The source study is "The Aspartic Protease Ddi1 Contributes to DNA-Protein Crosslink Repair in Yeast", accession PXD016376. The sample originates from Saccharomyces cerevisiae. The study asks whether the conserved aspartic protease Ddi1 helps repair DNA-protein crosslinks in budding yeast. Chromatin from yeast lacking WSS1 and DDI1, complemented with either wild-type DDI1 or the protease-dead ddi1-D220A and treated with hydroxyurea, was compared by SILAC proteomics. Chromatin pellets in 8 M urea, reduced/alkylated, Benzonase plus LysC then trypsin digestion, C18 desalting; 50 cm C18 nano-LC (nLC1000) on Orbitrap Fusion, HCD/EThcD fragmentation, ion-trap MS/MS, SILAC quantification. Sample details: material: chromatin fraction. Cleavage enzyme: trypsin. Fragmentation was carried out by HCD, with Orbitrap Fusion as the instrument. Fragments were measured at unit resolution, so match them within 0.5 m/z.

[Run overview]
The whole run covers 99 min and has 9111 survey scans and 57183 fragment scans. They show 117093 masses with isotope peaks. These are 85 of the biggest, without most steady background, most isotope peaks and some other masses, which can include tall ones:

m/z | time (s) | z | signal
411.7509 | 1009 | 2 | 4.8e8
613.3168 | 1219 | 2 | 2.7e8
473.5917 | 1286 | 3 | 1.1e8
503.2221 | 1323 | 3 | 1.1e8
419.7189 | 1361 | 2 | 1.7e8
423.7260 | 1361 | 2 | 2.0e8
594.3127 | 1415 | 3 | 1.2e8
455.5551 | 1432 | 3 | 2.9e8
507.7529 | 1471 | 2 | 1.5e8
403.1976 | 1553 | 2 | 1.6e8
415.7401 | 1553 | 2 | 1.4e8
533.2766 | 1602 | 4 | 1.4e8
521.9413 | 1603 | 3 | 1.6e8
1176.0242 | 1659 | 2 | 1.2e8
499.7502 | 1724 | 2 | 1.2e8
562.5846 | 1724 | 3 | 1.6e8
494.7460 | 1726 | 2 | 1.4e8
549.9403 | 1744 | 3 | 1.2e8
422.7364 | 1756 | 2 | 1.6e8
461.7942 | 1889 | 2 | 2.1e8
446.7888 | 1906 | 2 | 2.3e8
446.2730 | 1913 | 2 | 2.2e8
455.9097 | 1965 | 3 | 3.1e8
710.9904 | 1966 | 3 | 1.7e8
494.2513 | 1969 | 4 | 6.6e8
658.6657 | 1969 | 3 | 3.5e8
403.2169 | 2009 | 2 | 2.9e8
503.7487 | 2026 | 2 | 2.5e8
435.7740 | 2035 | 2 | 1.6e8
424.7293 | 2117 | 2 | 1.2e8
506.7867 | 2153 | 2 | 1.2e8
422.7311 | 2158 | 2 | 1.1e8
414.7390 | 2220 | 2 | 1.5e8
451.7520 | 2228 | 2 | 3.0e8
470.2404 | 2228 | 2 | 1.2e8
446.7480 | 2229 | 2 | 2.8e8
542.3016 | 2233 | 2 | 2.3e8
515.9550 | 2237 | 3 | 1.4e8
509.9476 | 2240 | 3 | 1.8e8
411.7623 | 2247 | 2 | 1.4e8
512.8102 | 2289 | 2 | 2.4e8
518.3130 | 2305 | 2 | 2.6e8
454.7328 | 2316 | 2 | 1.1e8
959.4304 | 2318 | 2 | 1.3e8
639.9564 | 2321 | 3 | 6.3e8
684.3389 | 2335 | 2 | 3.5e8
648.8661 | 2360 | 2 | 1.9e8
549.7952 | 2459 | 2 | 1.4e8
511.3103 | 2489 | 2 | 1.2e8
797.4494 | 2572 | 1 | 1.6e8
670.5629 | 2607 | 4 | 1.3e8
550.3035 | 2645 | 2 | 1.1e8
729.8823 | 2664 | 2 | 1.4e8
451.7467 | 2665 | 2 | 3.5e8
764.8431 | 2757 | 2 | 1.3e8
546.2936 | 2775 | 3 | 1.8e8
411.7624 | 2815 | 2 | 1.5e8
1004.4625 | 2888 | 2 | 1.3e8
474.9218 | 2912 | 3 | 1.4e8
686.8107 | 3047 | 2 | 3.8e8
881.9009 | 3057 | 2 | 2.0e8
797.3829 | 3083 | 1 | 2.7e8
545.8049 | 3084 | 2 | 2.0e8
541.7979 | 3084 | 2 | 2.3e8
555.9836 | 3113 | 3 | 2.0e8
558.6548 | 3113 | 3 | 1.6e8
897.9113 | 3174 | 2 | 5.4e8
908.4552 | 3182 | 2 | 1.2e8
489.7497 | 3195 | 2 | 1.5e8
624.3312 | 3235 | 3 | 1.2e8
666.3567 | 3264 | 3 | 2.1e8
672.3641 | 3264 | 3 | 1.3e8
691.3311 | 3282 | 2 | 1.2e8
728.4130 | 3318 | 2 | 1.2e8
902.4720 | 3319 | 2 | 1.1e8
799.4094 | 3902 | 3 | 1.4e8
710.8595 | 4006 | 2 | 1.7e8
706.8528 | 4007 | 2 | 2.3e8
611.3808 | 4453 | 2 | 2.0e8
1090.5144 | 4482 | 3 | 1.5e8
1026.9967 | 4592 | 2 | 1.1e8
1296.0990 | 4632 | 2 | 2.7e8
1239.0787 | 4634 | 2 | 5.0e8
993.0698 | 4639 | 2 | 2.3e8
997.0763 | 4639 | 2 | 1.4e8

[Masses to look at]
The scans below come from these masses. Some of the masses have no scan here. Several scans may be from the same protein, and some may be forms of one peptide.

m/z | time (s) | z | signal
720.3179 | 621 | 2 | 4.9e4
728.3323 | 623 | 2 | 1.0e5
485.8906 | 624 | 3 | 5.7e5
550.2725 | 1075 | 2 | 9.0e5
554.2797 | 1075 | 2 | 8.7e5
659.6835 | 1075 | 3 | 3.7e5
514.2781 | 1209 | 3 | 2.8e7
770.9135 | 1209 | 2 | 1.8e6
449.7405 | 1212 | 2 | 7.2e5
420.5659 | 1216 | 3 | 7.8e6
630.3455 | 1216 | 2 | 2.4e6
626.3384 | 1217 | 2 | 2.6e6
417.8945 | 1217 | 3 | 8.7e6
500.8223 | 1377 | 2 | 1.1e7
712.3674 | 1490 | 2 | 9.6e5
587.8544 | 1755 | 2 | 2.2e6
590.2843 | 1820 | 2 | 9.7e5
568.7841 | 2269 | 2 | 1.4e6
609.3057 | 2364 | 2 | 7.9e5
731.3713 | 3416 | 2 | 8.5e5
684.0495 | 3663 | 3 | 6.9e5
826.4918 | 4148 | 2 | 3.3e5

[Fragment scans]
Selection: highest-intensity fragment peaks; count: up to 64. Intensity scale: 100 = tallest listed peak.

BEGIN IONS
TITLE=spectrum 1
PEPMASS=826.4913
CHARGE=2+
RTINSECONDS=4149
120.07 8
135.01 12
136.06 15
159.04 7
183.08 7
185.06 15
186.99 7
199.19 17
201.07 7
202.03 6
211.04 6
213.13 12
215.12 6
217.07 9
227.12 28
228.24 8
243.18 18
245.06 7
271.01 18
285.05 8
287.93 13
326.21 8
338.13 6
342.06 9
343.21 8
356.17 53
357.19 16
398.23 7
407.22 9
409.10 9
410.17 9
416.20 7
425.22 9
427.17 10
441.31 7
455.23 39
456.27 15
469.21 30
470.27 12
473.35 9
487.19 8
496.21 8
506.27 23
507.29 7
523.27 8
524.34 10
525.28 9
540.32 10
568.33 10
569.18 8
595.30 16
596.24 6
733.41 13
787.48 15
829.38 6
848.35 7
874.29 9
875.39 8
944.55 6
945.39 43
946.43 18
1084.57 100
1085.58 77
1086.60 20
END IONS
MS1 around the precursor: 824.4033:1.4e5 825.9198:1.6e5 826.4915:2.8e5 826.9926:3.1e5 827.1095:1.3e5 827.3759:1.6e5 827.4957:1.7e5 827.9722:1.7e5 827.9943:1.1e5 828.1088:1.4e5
Putative IDs:
1. ILELVPLSPTSFVTK(+8) - medium, 65%
Protein: Peroxisomal acyl-coenzyme A thioester hydrolase 1 (TES1, P41903), if the peptide is right
Ions assigned: y10 (1084.57), y10 isotope (1085.58), b3 (356.17), b4 (469.21), b2 (227.12), a2 (199.19), b3 isotope (357.19), y7 (787.48), b4 isotope (470.27), a5 (540.32), b5 (568.33), imm F (120.07), a4 (441.31), b9-H2O (944.55), b3-H2O (338.13)

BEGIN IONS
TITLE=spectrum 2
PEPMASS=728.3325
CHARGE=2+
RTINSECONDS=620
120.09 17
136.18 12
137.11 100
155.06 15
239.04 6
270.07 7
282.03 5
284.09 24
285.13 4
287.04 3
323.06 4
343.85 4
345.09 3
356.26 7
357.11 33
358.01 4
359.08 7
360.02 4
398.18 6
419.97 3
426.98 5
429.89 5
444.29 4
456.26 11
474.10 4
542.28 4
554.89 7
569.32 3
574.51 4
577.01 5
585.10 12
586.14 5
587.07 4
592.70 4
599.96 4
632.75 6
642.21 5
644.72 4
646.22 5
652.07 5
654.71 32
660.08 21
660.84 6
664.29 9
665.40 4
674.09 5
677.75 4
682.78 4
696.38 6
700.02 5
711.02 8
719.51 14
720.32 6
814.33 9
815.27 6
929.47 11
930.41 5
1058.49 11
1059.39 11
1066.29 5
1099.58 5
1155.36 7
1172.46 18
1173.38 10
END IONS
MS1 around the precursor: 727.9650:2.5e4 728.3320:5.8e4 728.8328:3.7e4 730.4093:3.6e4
Putative IDs:
1. FK(+8)NEDNDEVSDK(+8) - high, 99%
Protein: Catalase T (CTT1, P06115)
Ions assigned: y1-H2O (137.11), y3 (357.11), y11^2 (654.71), b2 (284.09), y10 (1172.46), y1 (155.06), precursor-H2O^2 (719.51), y5 (585.10), y8 (929.47), y4 (456.26), y9 (1058.49), y10 isotope (1173.38), y7 (814.33), y2 (270.07), y10-NH3 (1155.36), b3 (398.18), y7 isotope (815.27), b5 (642.21), y5 isotope (586.14), y8 isotope (930.41), y3 isotope (358.01)

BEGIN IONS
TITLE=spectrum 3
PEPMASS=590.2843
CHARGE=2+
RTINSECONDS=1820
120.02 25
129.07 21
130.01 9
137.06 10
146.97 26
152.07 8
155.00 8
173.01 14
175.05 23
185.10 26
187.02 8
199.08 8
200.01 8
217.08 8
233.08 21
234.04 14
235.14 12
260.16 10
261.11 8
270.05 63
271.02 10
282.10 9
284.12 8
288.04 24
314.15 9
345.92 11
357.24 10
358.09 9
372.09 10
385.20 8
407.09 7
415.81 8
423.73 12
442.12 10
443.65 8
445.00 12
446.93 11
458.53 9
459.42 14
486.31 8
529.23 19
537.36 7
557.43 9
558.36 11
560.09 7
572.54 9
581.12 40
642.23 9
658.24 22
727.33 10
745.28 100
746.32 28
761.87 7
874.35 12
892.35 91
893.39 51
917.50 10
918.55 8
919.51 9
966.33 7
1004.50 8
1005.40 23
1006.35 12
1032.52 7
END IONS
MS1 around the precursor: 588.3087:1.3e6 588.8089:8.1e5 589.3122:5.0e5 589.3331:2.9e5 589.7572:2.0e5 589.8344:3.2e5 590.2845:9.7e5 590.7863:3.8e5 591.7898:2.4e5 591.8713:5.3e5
Putative IDs:
1. SSLFSESGTEK(+8) - high, 99%
Protein: Sulfite efflux pump SSU1 (SSU1, P41930)
Ions assigned: y7 (745.28), y8 (892.35), b3-H2O (270.05), y8 isotope (893.39), precursor-H2O^2 (581.12), y7 isotope (746.32), a2 (146.97), imm F (120.02), b3 (288.04), b2 (175.05), y9 (1005.40), y6 (658.24), y5 (529.23), y8-H2O (874.35), y9 isotope (1006.35), y8^2 (446.93), a3 (260.16), y1-H2O (137.06), y4 (442.12), y3 (385.20), y1 (155.00), y2 (284.12), a4 (407.09)

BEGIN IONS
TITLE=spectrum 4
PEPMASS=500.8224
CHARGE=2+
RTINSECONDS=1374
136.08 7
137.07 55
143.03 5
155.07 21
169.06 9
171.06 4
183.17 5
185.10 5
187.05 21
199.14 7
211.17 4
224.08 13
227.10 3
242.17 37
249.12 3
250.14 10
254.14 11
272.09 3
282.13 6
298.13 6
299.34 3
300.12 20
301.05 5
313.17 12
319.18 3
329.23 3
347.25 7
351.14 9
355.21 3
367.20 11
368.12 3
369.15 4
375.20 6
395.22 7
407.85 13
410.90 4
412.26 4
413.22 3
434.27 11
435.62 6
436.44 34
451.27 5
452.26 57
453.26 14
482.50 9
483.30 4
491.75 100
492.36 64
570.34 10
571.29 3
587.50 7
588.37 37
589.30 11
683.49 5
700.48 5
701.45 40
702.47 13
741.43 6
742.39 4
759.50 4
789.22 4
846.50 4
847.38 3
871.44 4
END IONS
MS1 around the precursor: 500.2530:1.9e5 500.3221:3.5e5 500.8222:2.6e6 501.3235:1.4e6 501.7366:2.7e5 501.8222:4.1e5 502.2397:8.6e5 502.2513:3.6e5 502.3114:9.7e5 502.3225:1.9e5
Putative IDs:
1. EGIIK(+8)PISK(+8) - high, 99%
Protein: Small ribosomal subunit protein eS25A (RPS25A, Q3E792) (or a close relative)
Ions assigned: precursor-H2O^2 (491.75), y4 (452.26), y1-H2O (137.07), y6 (701.45), y2 (242.17), y5 (588.37), y8^2 (436.44), b2 (187.05), y1 (155.07), b3 (300.12), y4 isotope (453.26), y2-H2O (224.08), y7^2 (407.85), y6 isotope (702.47), y4-H2O (434.27), y5 isotope (589.30), y5-H2O (570.34), b2-H2O (169.06), y6^2 (351.14), b4-H2O (395.22), b3-H2O (282.13), b7-H2O (741.43), y6-H2O (683.49), b7 (759.50), b8 (846.50), a3 (272.09), y3 (355.21), b4 (413.22)

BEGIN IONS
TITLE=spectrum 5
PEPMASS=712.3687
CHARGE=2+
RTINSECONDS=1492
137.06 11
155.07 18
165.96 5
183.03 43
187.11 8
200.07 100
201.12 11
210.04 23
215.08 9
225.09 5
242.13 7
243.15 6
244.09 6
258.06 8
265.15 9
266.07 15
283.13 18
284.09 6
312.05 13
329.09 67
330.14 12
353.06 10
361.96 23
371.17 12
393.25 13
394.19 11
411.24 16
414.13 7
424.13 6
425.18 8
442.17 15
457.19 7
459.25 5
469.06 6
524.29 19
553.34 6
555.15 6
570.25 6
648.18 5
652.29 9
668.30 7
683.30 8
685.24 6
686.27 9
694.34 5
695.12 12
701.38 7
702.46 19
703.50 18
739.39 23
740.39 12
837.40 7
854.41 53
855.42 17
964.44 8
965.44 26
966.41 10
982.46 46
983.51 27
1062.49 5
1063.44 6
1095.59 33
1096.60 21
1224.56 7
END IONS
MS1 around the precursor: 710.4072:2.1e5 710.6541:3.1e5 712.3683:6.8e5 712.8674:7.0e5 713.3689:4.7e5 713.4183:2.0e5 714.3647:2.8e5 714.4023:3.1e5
Putative IDs:
1. AQELQDSQLQQK(+8) - high, 99%
Protein: U3 small nucleolar ribonucleoprotein protein IMP4 (IMP4, P53941)
Ions assigned: b2 (200.07), b3 (329.09), y7 (854.41), y8 (982.46), b2-NH3 (183.03), y9 (1095.59), y8 isotope (983.51), y8-NH3 (965.44), y6 (739.39), y9 isotope (1096.60), y4 (524.29), y2 (283.13), y1 (155.07), y7 isotope (855.42), y3 (411.24), b4 (442.17), y2-NH3 (266.07), b3-NH3 (312.05), y3-H2O (393.25), y6 isotope (740.39), y1-H2O (137.06), y8-NH3 isotope (966.41), y5 (652.29), y2-H2O (265.15), b4-NH3 (425.18), y8-H2O (964.44), b6-NH3 (668.30), y10 (1224.56), y7-NH3 (837.40), a4 (414.13), b4-H2O (424.13), b5-NH3 (553.34), b6 (685.24), b5 (570.25)

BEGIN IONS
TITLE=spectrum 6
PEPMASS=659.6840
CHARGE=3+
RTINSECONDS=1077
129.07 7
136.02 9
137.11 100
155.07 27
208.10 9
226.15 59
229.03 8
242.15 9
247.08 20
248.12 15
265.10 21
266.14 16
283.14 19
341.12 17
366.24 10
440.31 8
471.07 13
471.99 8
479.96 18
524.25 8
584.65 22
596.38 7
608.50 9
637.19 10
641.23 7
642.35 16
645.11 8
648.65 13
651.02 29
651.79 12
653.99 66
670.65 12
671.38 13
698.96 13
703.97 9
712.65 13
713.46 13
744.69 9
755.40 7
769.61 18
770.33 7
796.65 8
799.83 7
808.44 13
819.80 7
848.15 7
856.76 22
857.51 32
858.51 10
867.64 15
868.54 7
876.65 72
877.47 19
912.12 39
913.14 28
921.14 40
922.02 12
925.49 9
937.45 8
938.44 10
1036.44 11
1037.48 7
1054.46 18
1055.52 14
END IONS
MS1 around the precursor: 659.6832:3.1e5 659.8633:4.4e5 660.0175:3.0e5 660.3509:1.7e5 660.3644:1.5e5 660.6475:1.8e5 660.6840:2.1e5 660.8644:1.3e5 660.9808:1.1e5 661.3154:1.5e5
Putative IDs:
1. K(+8)QEQDQIR(+10)NEHIVDAK(+8) - high, 99%
Protein: Catalase T (CTT1, P06115)
Ions assigned: y1-H2O (137.11), b14^2 (876.65), precursor-H2O^3 (653.99), y2 (226.15), y15^2 (921.14), b15^2 (912.12), y1 (155.07), y14^2 (856.76), b2 (265.10), b2-H2O (247.08), b12^2 (769.61), y3 (341.12), b5 (637.19), a3 (366.24), y2-H2O (208.10), b15^3 or y15-H2O^3 (608.50), b11-H2O^2 (703.97), y4 (440.31)

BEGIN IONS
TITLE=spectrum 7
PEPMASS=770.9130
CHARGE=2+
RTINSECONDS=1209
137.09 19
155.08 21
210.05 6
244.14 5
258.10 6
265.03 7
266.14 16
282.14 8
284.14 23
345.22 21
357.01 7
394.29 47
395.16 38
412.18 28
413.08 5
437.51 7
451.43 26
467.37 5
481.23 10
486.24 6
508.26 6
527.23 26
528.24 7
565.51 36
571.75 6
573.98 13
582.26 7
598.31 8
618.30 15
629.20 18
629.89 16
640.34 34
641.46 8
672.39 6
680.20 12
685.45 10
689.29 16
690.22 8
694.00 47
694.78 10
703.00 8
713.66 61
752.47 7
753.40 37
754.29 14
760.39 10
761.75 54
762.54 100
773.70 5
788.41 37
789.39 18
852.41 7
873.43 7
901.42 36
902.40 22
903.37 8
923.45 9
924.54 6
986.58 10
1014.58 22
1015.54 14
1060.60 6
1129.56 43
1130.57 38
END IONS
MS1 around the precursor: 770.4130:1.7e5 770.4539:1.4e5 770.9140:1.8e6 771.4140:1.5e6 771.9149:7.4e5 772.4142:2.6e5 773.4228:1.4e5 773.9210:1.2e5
Putative IDs:
1. DR(+10)AQHAVILDQEK(+8) - high, 99%
Protein: Small ribosomal subunit protein eS25A (RPS25A, Q3E792) (or a close relative)
Ions assigned: y12^2 (713.66), precursor-H2O^2 (761.75), b12^2 (694.00), b10 (1129.56), b10 isotope (1130.57), b7 (788.41), y6 (753.40), b8 (901.42), b10^2 (565.51), y5 (640.34), y3 (412.18), y4 (527.23), b8^2 (451.43), y2 (284.14), b8 isotope (902.40), b9 (1014.58), y1 (155.08), b6^2 (345.22), y1-H2O (137.09), b7 isotope (789.39), y2-H2O (266.14), b6 (689.29), b5 (618.30), b9 isotope (1015.54), y6 isotope (754.29), a9 (986.58), a7 (760.39), b4 (481.23), y8 (923.45), y5 isotope (641.46), b2 (282.14), b6 isotope (690.22), y4 isotope (528.24), a8 (873.43), y7 (852.41), b2-NH3 (265.03), b6-NH3 (672.39), y8 isotope (924.54), y9 (1060.60), y3 isotope (413.08)

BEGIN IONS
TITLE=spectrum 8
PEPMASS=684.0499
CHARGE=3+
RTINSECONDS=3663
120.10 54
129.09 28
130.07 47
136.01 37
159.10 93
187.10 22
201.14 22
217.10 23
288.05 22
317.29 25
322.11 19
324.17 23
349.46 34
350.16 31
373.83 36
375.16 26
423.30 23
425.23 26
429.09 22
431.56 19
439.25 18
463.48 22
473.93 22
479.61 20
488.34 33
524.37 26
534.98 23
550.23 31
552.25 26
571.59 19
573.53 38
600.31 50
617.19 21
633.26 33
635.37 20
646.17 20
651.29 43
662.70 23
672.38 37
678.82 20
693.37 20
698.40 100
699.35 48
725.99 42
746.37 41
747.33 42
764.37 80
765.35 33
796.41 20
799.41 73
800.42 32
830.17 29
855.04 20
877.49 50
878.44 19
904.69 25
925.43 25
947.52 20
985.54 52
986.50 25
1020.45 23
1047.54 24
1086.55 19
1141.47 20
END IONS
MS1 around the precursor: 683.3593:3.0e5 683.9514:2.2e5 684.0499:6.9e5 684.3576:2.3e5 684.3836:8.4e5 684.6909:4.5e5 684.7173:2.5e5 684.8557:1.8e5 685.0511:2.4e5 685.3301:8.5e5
Putative IDs:
1. NAHNITLISTWTPLLVEK - high, 99%
Protein: Protein STU2 (STU2, P46675)
Ions assigned: y6 (698.40), imm W (159.10), b7 (764.37), y7 (799.41), y8 (985.54), b8 (877.49), y6 isotope (699.35), b6 (651.29), b7-NH3 (747.33), b7-H2O (746.37), b7 isotope (765.35), y4 (488.34), b6-H2O (633.26), y7 isotope (800.42), b5 (550.23), y1-H2O (129.09), y3 (375.16), b10-H2O^2 (524.37), y8 isotope (986.50), b10-H2O (1047.54), b9-H2O^2 (473.93), y17^3 (646.17), b8 isotope (878.44), y9 (1086.55), b8^2 (439.25)

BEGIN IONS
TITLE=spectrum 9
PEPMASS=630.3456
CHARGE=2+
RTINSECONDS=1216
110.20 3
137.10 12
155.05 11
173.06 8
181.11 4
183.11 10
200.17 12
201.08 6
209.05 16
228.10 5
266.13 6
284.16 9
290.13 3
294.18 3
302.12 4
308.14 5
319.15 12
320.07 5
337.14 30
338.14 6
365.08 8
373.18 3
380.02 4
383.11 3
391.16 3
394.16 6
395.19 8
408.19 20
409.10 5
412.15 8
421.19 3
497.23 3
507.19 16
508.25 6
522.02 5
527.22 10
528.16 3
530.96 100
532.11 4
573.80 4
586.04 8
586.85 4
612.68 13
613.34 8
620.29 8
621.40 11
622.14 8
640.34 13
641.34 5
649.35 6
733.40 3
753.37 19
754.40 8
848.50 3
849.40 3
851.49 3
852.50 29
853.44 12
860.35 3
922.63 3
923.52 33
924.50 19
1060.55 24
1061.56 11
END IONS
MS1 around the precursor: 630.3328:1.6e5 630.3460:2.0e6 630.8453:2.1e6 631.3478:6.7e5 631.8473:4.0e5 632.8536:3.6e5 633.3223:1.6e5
Relative to scan 7, the neutral mass is about 281.13 Da lighter. Recurring here: that scan's y2, y3, y4, y5, y6, y7, y8 and y9. Shifted by that mass: that scan's b4 to 200.17 (b2 here), b5 to 337.14 (b3 here), b6 to 408.19 (b4 here), b7 to 507.19 (b5 here), b8 to 620.29 (b6 here).
Putative IDs:
1. AQHAVILDQEK(+8) - high, 99%
Protein: Small ribosomal subunit protein eS25A (RPS25A, Q3E792) (or a close relative)
Ions assigned: y9^2 (530.96), y8 (923.52), b3 (337.14), y7 (852.50), y9 (1060.55), b4 (408.19), y6 (753.37), y8 isotope (924.50), b5 (507.19), y5 (640.34), b2 (200.17), y1-H2O (137.10), b3-H2O (319.15), y7 isotope (853.44), y9 isotope (1061.56), y1 (155.05), precursor-H2O^2 (621.40), y4 (527.22), b2-NH3 (183.11), y2 (284.16), y10-H2O^2 (586.04), y6 isotope (754.40), b6 (620.29), y3-NH3 (395.19), y3 (412.15), b5 isotope (508.25), y3-H2O (394.16), y2-H2O (266.13), b4 isotope (409.10), y5 isotope (641.34), b7 (733.40), imm H (110.20), y4 isotope (528.16), b4-NH3 (391.16), b8 (848.50)

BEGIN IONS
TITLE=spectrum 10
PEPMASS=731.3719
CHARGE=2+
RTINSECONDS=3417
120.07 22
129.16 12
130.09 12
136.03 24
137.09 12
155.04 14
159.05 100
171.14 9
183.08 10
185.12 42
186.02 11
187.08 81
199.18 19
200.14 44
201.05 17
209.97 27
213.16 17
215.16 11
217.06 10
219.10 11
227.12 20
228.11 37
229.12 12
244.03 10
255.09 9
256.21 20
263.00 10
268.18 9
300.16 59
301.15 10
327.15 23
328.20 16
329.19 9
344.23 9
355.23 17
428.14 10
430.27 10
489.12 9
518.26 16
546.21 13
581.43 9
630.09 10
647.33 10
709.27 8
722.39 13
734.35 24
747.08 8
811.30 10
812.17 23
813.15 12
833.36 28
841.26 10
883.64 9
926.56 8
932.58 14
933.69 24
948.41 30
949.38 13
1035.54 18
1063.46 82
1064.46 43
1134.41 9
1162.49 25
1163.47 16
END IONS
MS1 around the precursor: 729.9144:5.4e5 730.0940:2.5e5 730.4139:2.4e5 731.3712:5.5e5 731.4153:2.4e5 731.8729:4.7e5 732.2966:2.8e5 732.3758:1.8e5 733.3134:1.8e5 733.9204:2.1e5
Putative IDs:
1. SVLVDDWEYVTK(+8) - high, 99%
Protein: Chromatin modification-related protein EAF3 (EAF3, Q12432)
Ions assigned: y8 (1063.46), b2 (187.08), b3 (300.16), y8 isotope (1064.46), y7 (948.41), y6 (833.36), y9 (1162.49), imm Y (136.03), y2 (256.21), y3 (355.23), y4 (518.26), y9 isotope (1163.47), y1 (155.04), precursor-H2O^2 (722.39), y7 isotope (949.38), y5 (647.33)

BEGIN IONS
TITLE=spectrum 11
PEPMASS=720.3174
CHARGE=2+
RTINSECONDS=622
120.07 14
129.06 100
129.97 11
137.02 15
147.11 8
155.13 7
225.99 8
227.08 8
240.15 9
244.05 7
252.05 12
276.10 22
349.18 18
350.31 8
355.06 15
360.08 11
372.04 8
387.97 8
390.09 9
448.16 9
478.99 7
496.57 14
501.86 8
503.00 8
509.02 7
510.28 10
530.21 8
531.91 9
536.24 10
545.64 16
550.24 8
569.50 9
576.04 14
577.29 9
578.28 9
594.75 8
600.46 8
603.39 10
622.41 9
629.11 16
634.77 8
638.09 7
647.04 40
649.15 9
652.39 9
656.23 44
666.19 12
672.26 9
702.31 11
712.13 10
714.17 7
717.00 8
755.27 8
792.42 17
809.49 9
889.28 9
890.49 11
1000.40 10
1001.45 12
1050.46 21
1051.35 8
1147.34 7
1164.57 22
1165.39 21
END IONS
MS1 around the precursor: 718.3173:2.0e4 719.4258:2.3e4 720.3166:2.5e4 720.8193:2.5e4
Putative IDs:
1. FKNEDNDEVSDK - high, 99%
Protein: Catalase T (CTT1, P06115)
Ions assigned: y1-H2O (129.06), y11^2 (647.04), y10 (1164.57), b2 (276.10), y9 (1050.46), y10 isotope (1165.39), y3 (349.18), y5 (577.29), y4 (448.16), b3 (390.09), y1 (147.11), y9 isotope (1051.35), y2-H2O (244.05), y10-NH3 (1147.34)

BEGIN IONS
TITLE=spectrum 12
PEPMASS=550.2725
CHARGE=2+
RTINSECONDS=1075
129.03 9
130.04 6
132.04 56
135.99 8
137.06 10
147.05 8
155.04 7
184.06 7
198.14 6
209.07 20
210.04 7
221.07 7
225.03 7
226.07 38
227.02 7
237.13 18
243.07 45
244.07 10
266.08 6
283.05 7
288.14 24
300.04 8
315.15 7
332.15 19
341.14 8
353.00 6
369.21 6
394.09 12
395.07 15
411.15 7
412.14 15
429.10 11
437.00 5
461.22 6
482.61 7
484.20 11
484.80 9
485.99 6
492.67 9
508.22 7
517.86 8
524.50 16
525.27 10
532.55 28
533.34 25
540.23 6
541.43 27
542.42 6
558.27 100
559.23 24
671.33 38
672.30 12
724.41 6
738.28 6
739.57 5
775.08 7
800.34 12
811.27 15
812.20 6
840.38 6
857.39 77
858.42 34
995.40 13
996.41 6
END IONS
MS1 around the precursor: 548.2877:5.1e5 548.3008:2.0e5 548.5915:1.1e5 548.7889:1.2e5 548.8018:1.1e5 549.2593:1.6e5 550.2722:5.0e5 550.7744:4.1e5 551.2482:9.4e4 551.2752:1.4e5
Putative IDs:
1. NQGELPENAK - high, 99%
Protein: Eukaryotic translation initiation factor 1A (TIF11, P38912)
Ions assigned: y5 (558.27), y8 (857.39), b2 (243.07), y6 (671.33), b2-NH3 (226.07), y8 isotope (858.42), precursor-H2O^2 (541.43), y5 isotope (559.23), y3 (332.15), b4-NH3 (412.14), y6 isotope (672.30), y7 (800.34), b4 (429.10), y9-H2O^2 (484.20), y1-H2O (129.03), b3 (300.04), y1 (147.05), y3-NH3 (315.15), b3-NH3 (283.05), b2-H2O (225.03), b4-H2O (411.15), y8-NH3 (840.38), y5-H2O (540.23), y4 (461.22)

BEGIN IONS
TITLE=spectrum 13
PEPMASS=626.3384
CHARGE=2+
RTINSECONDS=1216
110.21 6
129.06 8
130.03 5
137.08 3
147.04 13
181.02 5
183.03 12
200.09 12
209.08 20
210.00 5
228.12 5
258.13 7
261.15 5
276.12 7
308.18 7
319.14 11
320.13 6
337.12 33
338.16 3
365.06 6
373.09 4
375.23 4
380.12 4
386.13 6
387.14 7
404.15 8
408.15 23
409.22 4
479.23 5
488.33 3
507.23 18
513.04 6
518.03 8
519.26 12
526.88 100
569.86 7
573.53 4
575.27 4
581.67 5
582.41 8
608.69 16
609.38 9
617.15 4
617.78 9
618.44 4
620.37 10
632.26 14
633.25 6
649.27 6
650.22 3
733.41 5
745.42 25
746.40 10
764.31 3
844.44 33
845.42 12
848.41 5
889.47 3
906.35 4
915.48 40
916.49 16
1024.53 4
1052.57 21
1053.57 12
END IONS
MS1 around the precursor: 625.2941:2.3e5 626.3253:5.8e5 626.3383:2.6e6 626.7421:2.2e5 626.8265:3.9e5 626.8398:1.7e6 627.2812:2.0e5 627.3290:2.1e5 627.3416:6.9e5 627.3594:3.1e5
Compared with scan 9, the neutral mass is about 8.01 Da lighter. The peaks in common include scan 9's b2, b3, b4, b5, b6, b7 and b8. Shifted by that mass: scan 9's y1 to 147.04, y2 to 276.12, y3 to 404.15, y4 to 519.26, y5 to 632.26.
Putative IDs:
1. AQHAVILDQEK - high, 99%
Protein: Small ribosomal subunit protein eS25A (RPS25A, Q3E792) (or a close relative)
Ions assigned: y9^2 (526.88), y8 (915.48), y7 (844.44), b3 (337.12), y6 (745.42), b4 (408.15), y9 (1052.57), b5 (507.23), y8 isotope (916.49), y5 (632.26), y1 (147.04), b2-NH3 (183.03), y9 isotope (1053.57), y7 isotope (845.42), y4 (519.26), b2 (200.09), b3-H2O (319.14), b6 (620.37), y6 isotope (746.40), y1-H2O (129.06), y3 (404.15), y3-NH3 (387.14), y2-H2O (258.13), y2 (276.12), y3-H2O (386.13), y5 isotope (633.25), b8 (848.41), b7 (733.41), a5 (479.23), a4 (380.12), b4 isotope (409.22)

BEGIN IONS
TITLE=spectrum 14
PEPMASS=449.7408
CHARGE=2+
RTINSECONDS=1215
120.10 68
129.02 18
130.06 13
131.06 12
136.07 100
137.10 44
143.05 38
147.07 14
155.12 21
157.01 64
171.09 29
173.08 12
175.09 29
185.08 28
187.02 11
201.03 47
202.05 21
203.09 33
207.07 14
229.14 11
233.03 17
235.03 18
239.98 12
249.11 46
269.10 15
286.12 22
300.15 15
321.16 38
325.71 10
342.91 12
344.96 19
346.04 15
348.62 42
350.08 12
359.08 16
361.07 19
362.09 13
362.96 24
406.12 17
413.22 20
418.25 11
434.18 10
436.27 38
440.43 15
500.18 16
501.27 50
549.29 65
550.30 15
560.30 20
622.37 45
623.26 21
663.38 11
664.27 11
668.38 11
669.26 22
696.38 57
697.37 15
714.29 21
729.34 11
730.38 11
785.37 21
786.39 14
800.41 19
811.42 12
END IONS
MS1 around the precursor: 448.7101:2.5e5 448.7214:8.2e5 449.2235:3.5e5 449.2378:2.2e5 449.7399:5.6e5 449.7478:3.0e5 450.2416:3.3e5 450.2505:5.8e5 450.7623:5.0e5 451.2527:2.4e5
Putative IDs:
1. IADYDK(+8)R(+10) - high, 99%
Protein: Uncharacterized protein YEL068C (YEL068C, P39977)
Ions assigned: imm Y (136.07), a2 (157.01), y2 (321.16), y3 (436.27), y1 or b2 (185.08), y5 or b6 (714.29), y6 (785.37), b3 (300.15), y3-H2O (418.25)

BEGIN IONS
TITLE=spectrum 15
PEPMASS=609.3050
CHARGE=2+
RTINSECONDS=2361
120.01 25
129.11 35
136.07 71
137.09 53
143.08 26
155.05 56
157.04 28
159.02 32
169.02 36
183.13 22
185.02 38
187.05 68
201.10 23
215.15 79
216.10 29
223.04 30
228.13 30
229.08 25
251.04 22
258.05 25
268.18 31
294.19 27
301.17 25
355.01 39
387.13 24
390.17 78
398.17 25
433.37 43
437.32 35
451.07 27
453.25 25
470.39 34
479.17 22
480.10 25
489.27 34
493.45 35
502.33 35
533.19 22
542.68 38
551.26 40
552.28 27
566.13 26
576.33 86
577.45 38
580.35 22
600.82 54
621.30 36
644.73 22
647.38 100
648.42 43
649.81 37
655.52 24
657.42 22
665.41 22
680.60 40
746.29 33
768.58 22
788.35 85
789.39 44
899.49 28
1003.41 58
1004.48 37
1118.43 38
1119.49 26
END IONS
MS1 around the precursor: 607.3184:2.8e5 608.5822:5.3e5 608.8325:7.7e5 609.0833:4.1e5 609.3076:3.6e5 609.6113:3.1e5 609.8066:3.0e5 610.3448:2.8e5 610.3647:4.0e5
Putative IDs:
1. VDSQGNWYIK(+8) - high, 99%
Protein: E3 ubiquitin-protein ligase DMA2 (DMA2, P53924)
Ions assigned: y6 (788.35), b2 (215.15), imm Y (136.07), a2 (187.05), y8 (1003.41), y1 (155.05), y6 isotope (789.39), y9 (1118.43), y8 isotope (1004.48), y8^2 (502.33), imm W (159.02), y2 (268.18), y9 isotope (1119.49), y2-NH3 (251.04)

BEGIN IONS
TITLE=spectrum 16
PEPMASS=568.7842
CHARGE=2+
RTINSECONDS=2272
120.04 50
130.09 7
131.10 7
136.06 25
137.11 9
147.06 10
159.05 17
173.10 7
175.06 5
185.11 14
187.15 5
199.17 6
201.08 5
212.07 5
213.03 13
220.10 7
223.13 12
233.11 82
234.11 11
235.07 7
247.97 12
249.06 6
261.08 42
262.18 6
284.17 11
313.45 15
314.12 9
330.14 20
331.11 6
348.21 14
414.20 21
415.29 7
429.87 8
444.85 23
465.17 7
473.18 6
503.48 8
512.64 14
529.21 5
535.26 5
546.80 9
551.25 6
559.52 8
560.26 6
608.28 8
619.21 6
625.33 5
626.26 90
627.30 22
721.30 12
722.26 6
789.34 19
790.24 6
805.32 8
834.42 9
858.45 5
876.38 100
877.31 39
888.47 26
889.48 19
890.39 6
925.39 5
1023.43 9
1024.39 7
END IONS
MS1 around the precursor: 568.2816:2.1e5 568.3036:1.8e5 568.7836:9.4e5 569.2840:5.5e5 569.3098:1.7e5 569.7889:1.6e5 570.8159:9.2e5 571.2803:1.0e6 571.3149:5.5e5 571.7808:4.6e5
Putative IDs:
1. LFSYPDTQR(+10) - high, 99%
Protein: Catalase T (CTT1, P06115)
Ions assigned: y7 (876.38), y5 (626.26), a2 (233.11), imm F (120.04), b2 (261.08), y7 isotope (877.31), imm Y (136.06), y5 isotope (627.30), y3 (414.20), b3-H2O (330.14), y6 (789.34), y1 (185.11), b3 (348.21), y5^2 (314.12), y8 (1023.43), y3 isotope (415.29), y8 isotope (1024.39), y6 isotope (790.24), y4 (529.21), y7-H2O (858.45)

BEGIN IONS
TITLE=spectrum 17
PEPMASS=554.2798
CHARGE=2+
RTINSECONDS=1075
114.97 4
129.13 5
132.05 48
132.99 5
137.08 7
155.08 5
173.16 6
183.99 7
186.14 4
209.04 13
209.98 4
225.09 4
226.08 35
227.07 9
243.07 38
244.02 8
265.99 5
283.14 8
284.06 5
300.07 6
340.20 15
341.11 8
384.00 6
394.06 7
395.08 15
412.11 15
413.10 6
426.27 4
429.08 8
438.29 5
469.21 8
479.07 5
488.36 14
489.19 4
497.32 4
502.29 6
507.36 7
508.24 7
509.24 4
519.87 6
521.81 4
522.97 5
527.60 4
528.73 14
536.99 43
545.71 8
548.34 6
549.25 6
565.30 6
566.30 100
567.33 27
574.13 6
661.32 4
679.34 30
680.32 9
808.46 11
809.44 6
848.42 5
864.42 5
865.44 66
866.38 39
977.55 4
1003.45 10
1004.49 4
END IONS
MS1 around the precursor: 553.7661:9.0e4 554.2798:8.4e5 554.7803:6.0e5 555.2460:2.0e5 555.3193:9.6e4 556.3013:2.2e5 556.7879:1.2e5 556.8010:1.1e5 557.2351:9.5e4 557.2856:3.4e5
Relative to scan 12, the neutral mass is about 8.01 Da heavier. Shared peaks include scan 12's b2, b3 and b4. Moved by the same mass: scan 12's y1 to 155.08, y3 to 340.20, y4 to 469.21, y5 to 566.30, y6 to 679.34.
Putative IDs:
1. NQGELPENAK(+8) - high, 99%
Protein: Eukaryotic translation initiation factor 1A (TIF11, P38912)
Ions assigned: y5 (566.30), y8 (865.44), y8 isotope (866.38), b2 (243.07), y2 (226.08), y6 (679.34), y5 isotope (567.33), y3 (340.20), b4-NH3 (412.11), y9-H2O^2 (488.36), y2-NH3 (209.04), y7 (808.46), y6 isotope (680.32), y4 (469.21), b3-NH3 (283.14), b4 (429.08), y1-H2O (137.08), y5-H2O (548.34), y7 isotope (809.44), b3 (300.07), b8-H2O (864.42), y8-NH3 (848.42), y1 (155.08), y6-H2O (661.32), y9^2 (497.32), b2-H2O (225.09)

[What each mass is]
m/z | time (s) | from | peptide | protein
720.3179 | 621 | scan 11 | FKNEDNDEVSDK | CTT1
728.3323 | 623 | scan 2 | FK(+8)NEDNDEVSDK(+8) | CTT1
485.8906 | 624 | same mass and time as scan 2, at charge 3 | FK(+8)NEDNDEVSDK(+8) | CTT1
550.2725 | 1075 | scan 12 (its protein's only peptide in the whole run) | NQGELPENAK | TIF11 (rests on one peptide)
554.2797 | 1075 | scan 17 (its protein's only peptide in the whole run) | NQGELPENAK(+8) | TIF11 (rests on one peptide)
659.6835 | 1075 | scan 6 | K(+8)QEQDQIR(+10)NEHIVDAK(+8) | CTT1
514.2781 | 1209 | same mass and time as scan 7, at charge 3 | DR(+10)AQHAVILDQEK(+8) | RPS25A (or a close relative)
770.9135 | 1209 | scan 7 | DR(+10)AQHAVILDQEK(+8) | RPS25A (or a close relative)
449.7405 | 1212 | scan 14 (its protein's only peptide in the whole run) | IADYDK(+8)R(+10) | YEL068C (rests on one peptide)
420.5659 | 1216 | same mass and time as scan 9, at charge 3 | AQHAVILDQEK(+8) | RPS25A (or a close relative)
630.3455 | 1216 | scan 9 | AQHAVILDQEK(+8) | RPS25A (or a close relative)
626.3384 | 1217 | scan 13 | AQHAVILDQEK | RPS25A (or a close relative)
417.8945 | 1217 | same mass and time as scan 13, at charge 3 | AQHAVILDQEK | RPS25A (or a close relative)
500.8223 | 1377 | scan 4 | EGIIK(+8)PISK(+8) | RPS25A (or a close relative)
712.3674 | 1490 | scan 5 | AQELQDSQLQQK(+8) | IMP4
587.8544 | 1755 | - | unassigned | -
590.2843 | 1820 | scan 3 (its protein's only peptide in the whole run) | SSLFSESGTEK(+8) | SSU1 (rests on one peptide)
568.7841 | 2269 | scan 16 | LFSYPDTQR(+10) | CTT1
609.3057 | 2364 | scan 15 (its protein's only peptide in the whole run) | VDSQGNWYIK(+8) | DMA2 (rests on one peptide)
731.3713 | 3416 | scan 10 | SVLVDDWEYVTK(+8) | EAF3
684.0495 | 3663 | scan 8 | NAHNITLISTWTPLLVEK | STU2
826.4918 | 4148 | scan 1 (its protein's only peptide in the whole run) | ILELVPLSPTSFVTK(+8) (uncertain) | TES1, if the peptide is right (rests on one peptide)

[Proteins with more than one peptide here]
- Scans 2, 6, 11 and 16: 3 peptides of Catalase T (CTT1, P06115). These scans cover residues 348-356, 425-436 and 452-467 of its 562 residues.
- Scans 4, 7, 9 and 13: 3 peptides of Small ribosomal subunit protein eS25A (RPS25A, Q3E792). These scans cover residues 34-46 and 86-94 of its 108 residues. Each could also come from a close relative.